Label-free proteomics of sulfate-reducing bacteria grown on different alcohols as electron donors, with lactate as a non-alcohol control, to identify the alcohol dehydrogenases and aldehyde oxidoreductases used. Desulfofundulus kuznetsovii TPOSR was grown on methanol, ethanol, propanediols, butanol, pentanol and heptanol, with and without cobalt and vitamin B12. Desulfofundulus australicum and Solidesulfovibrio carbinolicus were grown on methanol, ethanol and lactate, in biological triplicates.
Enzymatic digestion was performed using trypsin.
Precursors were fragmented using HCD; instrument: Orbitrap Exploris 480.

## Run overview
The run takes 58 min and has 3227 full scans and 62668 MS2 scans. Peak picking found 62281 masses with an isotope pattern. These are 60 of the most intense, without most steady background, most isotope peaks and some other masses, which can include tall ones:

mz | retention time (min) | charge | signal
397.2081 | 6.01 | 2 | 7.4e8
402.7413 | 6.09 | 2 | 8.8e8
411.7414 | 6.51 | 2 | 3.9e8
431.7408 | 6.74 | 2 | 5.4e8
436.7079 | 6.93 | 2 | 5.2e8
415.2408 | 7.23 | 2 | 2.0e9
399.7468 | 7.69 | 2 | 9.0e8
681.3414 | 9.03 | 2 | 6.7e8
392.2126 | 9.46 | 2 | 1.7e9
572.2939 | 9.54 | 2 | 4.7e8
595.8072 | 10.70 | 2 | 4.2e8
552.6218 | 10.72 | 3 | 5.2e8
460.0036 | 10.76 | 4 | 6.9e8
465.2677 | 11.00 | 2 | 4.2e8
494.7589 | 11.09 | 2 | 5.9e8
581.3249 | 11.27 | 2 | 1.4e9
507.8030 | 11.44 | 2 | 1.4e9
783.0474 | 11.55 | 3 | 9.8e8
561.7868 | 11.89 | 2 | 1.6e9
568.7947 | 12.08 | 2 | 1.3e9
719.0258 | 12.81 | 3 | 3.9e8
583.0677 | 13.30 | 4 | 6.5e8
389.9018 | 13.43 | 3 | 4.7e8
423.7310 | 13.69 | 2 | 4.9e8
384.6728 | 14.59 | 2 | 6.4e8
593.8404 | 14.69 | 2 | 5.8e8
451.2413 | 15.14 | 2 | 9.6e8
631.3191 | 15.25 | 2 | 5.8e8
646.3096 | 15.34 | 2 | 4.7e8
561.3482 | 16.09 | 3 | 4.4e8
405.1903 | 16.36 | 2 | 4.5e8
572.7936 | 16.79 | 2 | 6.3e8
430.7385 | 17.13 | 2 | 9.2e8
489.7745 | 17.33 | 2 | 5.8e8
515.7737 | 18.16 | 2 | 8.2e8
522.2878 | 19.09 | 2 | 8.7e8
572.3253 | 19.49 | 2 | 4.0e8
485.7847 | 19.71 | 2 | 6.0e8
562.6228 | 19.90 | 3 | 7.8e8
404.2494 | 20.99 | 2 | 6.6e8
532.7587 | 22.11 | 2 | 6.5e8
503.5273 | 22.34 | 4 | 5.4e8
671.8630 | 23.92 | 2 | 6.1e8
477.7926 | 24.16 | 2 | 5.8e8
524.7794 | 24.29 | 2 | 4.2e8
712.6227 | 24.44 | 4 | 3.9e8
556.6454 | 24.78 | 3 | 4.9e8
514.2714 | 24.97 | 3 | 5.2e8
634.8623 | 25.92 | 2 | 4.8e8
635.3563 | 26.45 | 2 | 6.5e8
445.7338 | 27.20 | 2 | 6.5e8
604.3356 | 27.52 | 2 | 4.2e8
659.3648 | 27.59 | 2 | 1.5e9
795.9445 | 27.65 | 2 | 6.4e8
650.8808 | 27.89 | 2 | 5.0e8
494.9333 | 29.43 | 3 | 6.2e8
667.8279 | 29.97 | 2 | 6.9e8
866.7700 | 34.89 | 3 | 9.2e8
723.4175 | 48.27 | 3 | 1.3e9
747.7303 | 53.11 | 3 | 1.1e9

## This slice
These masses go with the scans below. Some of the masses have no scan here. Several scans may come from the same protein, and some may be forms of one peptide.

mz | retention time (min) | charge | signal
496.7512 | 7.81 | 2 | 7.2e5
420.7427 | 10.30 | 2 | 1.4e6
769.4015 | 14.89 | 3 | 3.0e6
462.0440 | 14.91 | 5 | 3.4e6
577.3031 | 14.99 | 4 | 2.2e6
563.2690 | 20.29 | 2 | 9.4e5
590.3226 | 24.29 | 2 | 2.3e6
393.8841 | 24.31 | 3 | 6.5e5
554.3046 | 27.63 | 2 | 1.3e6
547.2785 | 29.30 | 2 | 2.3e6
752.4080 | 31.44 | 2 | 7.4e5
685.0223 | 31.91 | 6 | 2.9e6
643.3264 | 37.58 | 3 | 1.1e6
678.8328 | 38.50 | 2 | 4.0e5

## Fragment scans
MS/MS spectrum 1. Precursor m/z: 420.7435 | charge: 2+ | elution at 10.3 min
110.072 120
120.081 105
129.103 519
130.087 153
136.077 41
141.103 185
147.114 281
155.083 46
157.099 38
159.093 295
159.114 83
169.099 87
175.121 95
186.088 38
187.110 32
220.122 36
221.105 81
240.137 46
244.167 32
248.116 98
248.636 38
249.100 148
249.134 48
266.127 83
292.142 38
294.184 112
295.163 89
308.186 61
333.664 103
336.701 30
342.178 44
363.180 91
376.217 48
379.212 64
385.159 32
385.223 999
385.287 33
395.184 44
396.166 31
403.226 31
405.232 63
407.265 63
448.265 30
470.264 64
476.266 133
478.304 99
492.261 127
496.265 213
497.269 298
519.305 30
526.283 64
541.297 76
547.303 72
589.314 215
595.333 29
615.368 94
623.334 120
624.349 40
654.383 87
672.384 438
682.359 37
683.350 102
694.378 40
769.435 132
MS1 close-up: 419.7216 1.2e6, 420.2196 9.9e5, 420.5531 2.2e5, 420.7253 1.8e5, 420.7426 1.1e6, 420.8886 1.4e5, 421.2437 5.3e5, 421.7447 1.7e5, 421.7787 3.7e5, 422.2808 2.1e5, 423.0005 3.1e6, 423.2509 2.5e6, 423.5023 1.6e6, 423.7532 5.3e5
Marked peaks: imm(H) (110.072); imm(F) (120.081); y1-18 (129.103); y1-17 (130.087); a2 (141.103); y1 (147.114); int PG (155.083); b2 (169.099); int GHA (266.127); int PGH (292.142); y2 (294.184); y5^2 (308.186); y6^2 (336.701); b4 (363.180); int GHAL (379.212); y7^2 (385.223); y3 (407.265); int PGHAL (476.266); y4 (478.304); a6 (519.305); b6 (547.303); y5 (615.368); int PGHALF (623.334); y6 (672.384); b7 (694.378); y7 (769.435)
Candidate: APGHALFK
Certainty: 0.99
From: 4-alpha-glucanotransferase (malQ, A0A4P6HLQ4, Solidesulfovibrio carbinolicus)

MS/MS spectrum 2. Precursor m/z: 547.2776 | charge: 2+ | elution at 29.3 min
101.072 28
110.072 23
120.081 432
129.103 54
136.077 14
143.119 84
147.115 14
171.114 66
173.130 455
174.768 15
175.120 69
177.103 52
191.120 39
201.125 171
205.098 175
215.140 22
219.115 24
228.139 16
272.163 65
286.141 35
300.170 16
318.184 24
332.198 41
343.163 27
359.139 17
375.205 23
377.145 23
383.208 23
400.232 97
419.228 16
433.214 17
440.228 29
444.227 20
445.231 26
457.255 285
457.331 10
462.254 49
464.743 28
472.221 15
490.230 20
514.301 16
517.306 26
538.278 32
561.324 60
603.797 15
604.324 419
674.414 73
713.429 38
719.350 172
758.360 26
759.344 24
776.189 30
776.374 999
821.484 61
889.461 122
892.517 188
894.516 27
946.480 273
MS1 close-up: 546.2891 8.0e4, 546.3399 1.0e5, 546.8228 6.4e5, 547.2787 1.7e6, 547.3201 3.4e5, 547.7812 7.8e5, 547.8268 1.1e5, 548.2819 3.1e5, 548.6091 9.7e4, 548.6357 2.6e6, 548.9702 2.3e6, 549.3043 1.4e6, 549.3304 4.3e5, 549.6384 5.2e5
Marked peaks: imm(F) (120.081); int GI-28 (143.119); int GI (171.114); y1 (175.120); a2 (177.103); b2 (205.098); int IGD (286.141); b3-18 (300.170); b3 (318.184); int GIGD (343.163); b4 (375.205); int GDFG (377.145); y4-17 (383.208); y4 (400.232); int IGDF (433.214); y5-17 (440.228); y9^2 (445.231); y5 (457.255); y10-18^2 (464.743); b5-18 (472.221); b5 (490.230); precursor-18^2 (538.278); y6 (604.324); y7 (719.350); y8-18 (758.360); y8-17 (759.344); y8 (776.374); y9 (889.461); y10 (946.480)
Candidate: FGIGDFGPGAR
Certainty: 0.99
From: 4-alpha-glucanotransferase (malQ, A0A4P6HLQ4, Solidesulfovibrio carbinolicus)
Probable second peptide in the scan: TVAFIVDVTK (2+), giving y1 (147.115); b2 (201.125); b3 (272.163); y5 (561.324); y6 (674.414); y7 (821.484); y8 (892.517)

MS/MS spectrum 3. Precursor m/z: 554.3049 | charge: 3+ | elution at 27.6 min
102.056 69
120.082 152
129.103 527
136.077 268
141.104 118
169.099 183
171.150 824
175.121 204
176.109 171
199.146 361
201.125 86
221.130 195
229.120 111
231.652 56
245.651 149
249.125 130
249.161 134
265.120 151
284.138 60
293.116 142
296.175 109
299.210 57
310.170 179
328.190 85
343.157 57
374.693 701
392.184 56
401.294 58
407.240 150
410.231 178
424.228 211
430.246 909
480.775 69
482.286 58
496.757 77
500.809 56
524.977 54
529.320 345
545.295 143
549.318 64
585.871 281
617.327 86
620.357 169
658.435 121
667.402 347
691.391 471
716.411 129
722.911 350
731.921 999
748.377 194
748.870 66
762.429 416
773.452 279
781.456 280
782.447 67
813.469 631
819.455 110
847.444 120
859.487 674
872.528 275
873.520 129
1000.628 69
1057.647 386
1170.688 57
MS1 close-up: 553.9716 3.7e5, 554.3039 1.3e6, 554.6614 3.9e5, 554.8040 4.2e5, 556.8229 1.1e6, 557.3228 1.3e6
Marked peaks: imm(E) (102.056); b2-17^2 (120.082); y1 (175.121); b4^2 (245.651); b5^2 (310.170); b6^2 (374.693); y3 (401.294); y6^2 (407.240); b7^2 (424.228); y5 (716.411); b6 (748.377); y6 (813.469); a7 (819.455); b7 (847.444)
Candidate: RVPHEEVPWELLR via the M+1 peak
Certainty: 0.90
From: 4-alpha-glucanotransferase (malQ, A0A4P6HLQ4, Solidesulfovibrio carbinolicus)

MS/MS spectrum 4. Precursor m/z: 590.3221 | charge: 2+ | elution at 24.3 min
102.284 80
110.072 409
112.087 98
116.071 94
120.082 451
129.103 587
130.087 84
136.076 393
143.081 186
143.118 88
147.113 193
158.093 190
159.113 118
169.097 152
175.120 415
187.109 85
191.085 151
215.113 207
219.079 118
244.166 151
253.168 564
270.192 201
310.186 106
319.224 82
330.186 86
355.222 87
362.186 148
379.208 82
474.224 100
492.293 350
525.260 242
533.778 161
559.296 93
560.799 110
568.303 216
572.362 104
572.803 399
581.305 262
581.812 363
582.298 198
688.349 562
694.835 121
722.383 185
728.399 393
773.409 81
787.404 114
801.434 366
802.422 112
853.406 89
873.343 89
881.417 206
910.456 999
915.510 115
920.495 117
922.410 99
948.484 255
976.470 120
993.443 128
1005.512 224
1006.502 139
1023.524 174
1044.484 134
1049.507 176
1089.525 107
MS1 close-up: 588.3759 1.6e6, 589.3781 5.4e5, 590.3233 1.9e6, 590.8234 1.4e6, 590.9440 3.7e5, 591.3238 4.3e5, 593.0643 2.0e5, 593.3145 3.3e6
Marked peaks: imm(R-17) (112.087); imm(F) (120.082); y1-17 (158.093); y1 (175.120); y2-17 (215.113); b2-17 (253.168); b2 (270.192); b3-17 (310.186); y3-17 (362.186); y3 (379.208); y4 (492.293); y9-17^2 (525.260); y9^2 (533.778); b5 (559.296); precursor-18^2 (581.305); precursor-17^2 (581.812); b6 (688.349); y6 (722.383); b7 (801.434); y8 (910.456); b8 (948.484); b9 (1005.512); y9-17 (1049.507)
Candidate: LRGMTEIFGR
Certainty: 0.99
From: 4-alpha-glucanotransferase (malQ, A0A4P6HLQ4, Solidesulfovibrio carbinolicus)

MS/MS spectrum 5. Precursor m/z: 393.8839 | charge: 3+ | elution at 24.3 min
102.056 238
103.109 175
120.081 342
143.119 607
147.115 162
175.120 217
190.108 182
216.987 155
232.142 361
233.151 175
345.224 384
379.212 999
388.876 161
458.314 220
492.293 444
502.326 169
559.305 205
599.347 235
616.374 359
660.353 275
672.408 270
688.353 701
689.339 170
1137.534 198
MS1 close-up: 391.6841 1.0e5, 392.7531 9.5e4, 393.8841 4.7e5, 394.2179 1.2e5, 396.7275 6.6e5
The same neutral mass as scan 4, in a different charge state and at about the same time. Recurring here: that scan's b5, b6, y1, y3 and y4.
Marked peaks: imm(E) (102.056); imm(F) (120.081); y1 (175.120); y3^2 (190.108); y2 (232.142); y3 (379.212); y4 (492.293); b5 (559.305); a6 (660.353); b6 (688.353)
Candidate: LRGMTEIFGR
Certainty: 0.99
From: 4-alpha-glucanotransferase (malQ, A0A4P6HLQ4, Solidesulfovibrio carbinolicus)

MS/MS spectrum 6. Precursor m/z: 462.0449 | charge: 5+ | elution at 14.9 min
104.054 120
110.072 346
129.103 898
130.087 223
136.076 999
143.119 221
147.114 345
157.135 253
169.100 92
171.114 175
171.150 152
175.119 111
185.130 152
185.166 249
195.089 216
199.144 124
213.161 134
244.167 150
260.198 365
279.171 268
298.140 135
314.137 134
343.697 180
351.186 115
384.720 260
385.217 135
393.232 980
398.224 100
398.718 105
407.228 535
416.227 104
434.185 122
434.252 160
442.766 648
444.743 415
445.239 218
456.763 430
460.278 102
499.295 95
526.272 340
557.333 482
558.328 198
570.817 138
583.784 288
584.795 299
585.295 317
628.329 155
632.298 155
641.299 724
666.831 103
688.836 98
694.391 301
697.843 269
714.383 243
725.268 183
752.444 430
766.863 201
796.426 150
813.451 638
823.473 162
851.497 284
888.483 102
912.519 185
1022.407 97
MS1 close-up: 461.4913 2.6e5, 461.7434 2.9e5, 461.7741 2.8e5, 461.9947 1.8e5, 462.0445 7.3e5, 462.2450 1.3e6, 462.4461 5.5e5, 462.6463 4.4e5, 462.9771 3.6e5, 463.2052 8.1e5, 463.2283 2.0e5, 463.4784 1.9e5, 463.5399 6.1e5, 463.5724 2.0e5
Marked peaks: imm(H) (110.072); y1-18 (129.103); y1-17 (130.087); imm(Y) (136.076); y1 (147.114); b2-17 (169.100); int VV-28 (171.150); int VI-28 (185.166); int GH (195.089); int VV (199.144); int VI (213.161); y2 (260.198); y5^2 (279.171); b3-17 (298.140); y9^3 (351.186); b8-18^2 (398.224); b8-17^2 (398.718); b8^2 (407.228); y7^2 (416.227); y8^2 (444.743); b9^2 (456.763); y4 (460.278); y9^2 (526.272); y5 (557.333); b11^2 (570.817); y10^2 (583.784); b12^2 (628.329); y11-18^2 (632.298); y11^2 (641.299); y12-18^2 (688.836); y6 (694.391); y12^2 (697.843); b7 (714.383); b8-17 (796.426); b8 (813.451); y8 (888.483); b9 (912.519)
Candidate: KGEKDGVVVIDDYGHHPAEIK
Certainty: 0.99
From: UDP-N-acetylmuramate--L-alanine ligase (murC, A0A4P6HQM8, Solidesulfovibrio carbinolicus)

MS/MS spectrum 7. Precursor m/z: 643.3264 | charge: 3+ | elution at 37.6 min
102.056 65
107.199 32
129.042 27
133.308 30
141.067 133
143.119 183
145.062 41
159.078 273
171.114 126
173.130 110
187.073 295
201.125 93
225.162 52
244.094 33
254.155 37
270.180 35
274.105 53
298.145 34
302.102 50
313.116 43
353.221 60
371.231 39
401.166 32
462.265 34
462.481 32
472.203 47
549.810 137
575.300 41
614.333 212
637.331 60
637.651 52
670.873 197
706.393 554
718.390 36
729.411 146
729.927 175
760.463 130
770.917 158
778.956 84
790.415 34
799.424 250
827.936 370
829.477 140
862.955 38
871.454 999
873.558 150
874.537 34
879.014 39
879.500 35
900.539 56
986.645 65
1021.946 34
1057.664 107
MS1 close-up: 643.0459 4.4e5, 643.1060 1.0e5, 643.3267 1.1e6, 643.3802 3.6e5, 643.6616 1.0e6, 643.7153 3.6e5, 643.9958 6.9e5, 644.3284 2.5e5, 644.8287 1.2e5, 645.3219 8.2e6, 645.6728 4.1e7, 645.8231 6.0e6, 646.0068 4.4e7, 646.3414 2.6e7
Marked peaks: imm(E) (102.056); int LG-28 (143.119); int SG (145.062); a2 (159.078); int LG (171.114); int SL-28 (173.130); b2 (187.073); int SL (201.125); int GGE (244.094); b3 (274.105); b4-18 (313.116); y9^2 (549.810); y10^2 (614.333); precursor-17^3 (637.651); y11^2 (670.873); y12^2 (706.393); y13^2 (770.917); y14-18^2 (790.415); y14^2 (799.424); y15^2 (827.936); y16^2 (871.454)
Candidate: GESGGEALESLYAYLGRR
Certainty: 0.90
From: 4-alpha-glucanotransferase (malQ, A0A4P6HLQ4, Solidesulfovibrio carbinolicus)

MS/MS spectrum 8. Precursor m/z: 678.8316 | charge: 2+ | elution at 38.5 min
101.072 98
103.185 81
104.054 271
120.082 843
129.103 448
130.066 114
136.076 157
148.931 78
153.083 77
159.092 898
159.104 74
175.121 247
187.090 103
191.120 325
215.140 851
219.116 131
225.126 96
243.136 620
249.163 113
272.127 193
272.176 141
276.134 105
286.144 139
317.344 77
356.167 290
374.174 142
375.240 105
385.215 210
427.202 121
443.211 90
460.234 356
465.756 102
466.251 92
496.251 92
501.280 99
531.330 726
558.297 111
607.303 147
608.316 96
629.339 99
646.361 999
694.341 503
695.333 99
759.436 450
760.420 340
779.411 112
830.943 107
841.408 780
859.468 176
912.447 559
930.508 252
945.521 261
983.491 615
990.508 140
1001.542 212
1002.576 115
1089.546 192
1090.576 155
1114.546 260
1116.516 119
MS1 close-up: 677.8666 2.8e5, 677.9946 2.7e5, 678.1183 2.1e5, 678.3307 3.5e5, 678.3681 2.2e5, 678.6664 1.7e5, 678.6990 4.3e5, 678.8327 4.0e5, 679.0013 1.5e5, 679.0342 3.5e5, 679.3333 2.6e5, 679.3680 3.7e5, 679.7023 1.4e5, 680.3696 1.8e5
Marked peaks: imm(M) (104.054); imm(F) (120.082); y1 (175.121); a2 (215.140); b2-18 (225.126); b2 (243.136); b3-18 (356.167); b3 (374.174); b4-18 (427.202); y4-17 (443.211); y4 (460.234); y5 (607.303); y6 (694.341); y7 (841.408); y8 (912.447); y9 (983.491)
Candidate: ELMAAFSFPGMR
Certainty: 0.99
From: 4-alpha-glucanotransferase (malQ, A0A4P6HLQ4, Solidesulfovibrio carbinolicus)
Probable second peptide in the scan: AFGVEVKGDSVWLDGVLSR (3+), giving b2 (219.116); b3 (276.134); y3 (375.240); y5 (531.330); y6 (646.361); y8 (945.521)

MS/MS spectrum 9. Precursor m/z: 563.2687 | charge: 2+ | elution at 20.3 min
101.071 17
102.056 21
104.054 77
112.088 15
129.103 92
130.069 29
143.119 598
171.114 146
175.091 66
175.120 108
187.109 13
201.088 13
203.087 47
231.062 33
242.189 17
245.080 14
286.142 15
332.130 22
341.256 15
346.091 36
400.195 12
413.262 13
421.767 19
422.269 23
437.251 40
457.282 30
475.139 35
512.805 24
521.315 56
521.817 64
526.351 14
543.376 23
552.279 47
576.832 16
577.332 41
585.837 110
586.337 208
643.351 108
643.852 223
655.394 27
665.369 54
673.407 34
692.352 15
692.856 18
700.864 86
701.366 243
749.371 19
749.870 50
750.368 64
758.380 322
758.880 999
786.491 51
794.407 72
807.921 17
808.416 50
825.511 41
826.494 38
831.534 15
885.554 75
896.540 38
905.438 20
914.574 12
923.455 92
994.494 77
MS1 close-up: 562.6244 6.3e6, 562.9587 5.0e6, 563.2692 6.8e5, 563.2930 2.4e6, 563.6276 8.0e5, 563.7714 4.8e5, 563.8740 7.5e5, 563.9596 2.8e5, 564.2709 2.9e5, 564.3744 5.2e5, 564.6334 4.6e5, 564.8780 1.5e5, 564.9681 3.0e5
Marked peaks: imm(E) (102.056); imm(M) (104.054); imm(R-17) (112.088); a2 (175.091); y1 (175.120); b2 (203.087); b3 (332.130); y3 (437.251); y4 (552.279); y5 (665.369); y6 (794.407); y7-18 (905.438); y7 (923.455); y8 (994.494)
Candidate: MAEEIDYVR
Certainty: 0.90
From: 4-alpha-glucanotransferase (malQ, A0A4P6HLQ4, Solidesulfovibrio carbinolicus)
Probable second peptide in the scan: LKVLVQGLTR (2+), giving b2 (242.189); b3 (341.256); y6 (673.407); y7 (786.491); y8 (885.554)

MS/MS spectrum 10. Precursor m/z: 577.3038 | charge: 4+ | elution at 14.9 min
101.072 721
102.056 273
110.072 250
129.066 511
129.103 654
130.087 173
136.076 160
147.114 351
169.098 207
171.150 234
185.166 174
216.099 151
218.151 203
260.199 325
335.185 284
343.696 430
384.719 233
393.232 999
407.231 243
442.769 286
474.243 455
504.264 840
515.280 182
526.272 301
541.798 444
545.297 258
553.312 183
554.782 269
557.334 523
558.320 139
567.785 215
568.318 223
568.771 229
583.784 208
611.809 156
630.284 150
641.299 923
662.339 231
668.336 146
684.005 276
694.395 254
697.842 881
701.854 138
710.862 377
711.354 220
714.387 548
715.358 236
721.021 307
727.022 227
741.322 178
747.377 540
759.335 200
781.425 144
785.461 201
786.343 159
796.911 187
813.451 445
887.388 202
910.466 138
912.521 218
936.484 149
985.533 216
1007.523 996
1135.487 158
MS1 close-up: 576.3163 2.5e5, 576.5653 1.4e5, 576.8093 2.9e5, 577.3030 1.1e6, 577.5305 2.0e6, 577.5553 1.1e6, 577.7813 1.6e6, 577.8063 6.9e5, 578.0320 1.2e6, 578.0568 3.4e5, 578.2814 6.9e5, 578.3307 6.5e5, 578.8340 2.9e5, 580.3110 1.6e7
Same neutral mass as scan 6, in a different charge state and at about the same time. Shared peaks include that scan's y1, y2, y5, y6, y9^2, y10^2, y11^2 and y12^2.
Marked peaks: imm(E) (102.056); imm(H) (110.072); y1-18 (129.103); y1-17 (130.087); imm(Y) (136.076); y1 (147.114); b2-17 (169.098); y2 (260.199); b8^2 (407.231); y9^2 (526.272); y5 (557.334); y10^2 (583.784); y11^2 (641.299); y6 (694.395); y12^2 (697.842); b7 (714.387); y13^2 (747.377); a8 (785.461); y14^2 (796.911); b8 (813.451); b9 (912.521)
Candidate: KGEKDGVVVIDDYGHHPAEIK
Certainty: 0.99
From: UDP-N-acetylmuramate--L-alanine ligase (murC, A0A4P6HQM8, Solidesulfovibrio carbinolicus)
Probable second peptide in the scan: GAEDGRAETPTNTPELDKYSR (4+), giving b2 (129.066); y4 (553.312); y5 (668.336); y6 (781.425); b8 (786.343); b9 (887.388); y7 (910.466); y8 (1007.523)

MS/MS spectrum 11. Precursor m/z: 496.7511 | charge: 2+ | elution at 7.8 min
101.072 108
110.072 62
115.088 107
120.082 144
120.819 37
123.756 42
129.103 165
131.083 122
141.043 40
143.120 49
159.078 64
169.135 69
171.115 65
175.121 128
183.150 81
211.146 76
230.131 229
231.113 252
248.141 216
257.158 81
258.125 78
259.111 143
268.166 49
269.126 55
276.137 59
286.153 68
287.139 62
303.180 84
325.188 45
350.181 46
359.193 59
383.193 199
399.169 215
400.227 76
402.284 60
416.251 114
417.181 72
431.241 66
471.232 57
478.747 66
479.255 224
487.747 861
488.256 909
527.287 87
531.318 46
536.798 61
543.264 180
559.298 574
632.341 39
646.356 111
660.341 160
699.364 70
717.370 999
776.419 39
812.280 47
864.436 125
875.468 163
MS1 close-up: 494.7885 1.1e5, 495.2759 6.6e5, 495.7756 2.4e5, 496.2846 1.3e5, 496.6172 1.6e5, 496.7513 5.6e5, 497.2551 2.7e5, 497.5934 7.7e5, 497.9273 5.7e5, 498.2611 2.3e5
Marked peaks: a1 (101.072); imm(F) (120.082); int GT-28 (131.083); int GT (159.078); y1 (175.121); a2 (248.141); b2-18 (258.125); b2-17 (259.111); b2 (276.137); y2-17 (286.153); int GTAG (287.139); y2 (303.180); y7-18^2 (350.181); y7^2 (359.193); b4-17 (417.181); y3 (431.241); y4-17 (471.232); precursor-18^2 (487.747); y4 (488.256); y5 (559.298); y6 (660.341); y7-18 (699.364); y7 (717.370); y8 (864.436)
Candidate: QFGTAGQQR
Certainty: 0.99
From: Glycosyltransferase family 1 protein (C3Y92_20170, A0A4P6HVP1, Solidesulfovibrio carbinolicus)

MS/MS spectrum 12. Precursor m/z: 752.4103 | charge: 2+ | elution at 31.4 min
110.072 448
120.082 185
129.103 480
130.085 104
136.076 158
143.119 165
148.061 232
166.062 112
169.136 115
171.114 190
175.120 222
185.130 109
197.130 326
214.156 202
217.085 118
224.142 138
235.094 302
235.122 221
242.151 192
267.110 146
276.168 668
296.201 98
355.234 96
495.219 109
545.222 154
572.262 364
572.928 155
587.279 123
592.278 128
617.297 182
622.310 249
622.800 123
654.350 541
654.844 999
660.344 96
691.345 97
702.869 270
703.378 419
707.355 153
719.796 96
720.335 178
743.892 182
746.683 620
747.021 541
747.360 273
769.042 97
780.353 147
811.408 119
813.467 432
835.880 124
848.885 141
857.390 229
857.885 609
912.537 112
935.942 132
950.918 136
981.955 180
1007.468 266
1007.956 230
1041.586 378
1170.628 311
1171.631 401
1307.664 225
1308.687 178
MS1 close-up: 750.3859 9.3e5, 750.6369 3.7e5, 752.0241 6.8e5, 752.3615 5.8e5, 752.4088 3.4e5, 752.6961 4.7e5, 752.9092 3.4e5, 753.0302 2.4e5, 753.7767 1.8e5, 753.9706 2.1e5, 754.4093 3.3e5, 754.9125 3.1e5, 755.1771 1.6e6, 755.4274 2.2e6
Marked peaks: imm(H) (110.072); a2 (169.136); y1 (175.120); b2 (197.130); b5 (592.278); y10^2 (654.350); b6 (691.345); y11^2 (702.869); precursor-17^2 (743.892); y6 (813.467); y7 (912.537); y8 (1041.586); y9 (1170.628); y9 isotope (1171.631)
Candidate: VPHEEVPWELLR
Certainty: 0.99
From: 4-alpha-glucanotransferase (malQ, A0A4P6HLQ4, Solidesulfovibrio carbinolicus)

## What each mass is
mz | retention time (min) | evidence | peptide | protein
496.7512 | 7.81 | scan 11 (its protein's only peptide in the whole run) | QFGTAGQQR | Glycosyltransferase family 1 protein (A0A4P6HVP1) (rests on one peptide)
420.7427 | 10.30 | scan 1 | APGHALFK | malQ
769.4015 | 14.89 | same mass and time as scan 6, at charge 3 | KGEKDGVVVIDDYGHHPAEIK | murC
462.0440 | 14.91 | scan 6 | KGEKDGVVVIDDYGHHPAEIK | murC
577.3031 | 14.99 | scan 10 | KGEKDGVVVIDDYGHHPAEIK | murC
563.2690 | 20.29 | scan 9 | MAEEIDYVR | malQ
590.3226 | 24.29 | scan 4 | LRGMTEIFGR | malQ
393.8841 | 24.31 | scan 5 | LRGMTEIFGR | malQ
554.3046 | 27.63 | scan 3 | RVPHEEVPWELLR via the M+1 peak | malQ
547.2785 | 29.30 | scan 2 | FGIGDFGPGAR | malQ
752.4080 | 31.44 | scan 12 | VPHEEVPWELLR | malQ
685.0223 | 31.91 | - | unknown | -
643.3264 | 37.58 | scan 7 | GESGGEALESLYAYLGRR | malQ
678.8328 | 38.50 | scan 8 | ELMAAFSFPGMR | malQ

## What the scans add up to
- Scans 1, 2, 3, 4, 5, 7, 8, 9 and 12: 8 peptides of 4-alpha-glucanotransferase (malQ, A0A4P6HLQ4, Solidesulfovibrio carbinolicus). These scans cover residues 19-29, 182-190, 323-330, 355-366, 408-437 and 490-499 of its 501 residues.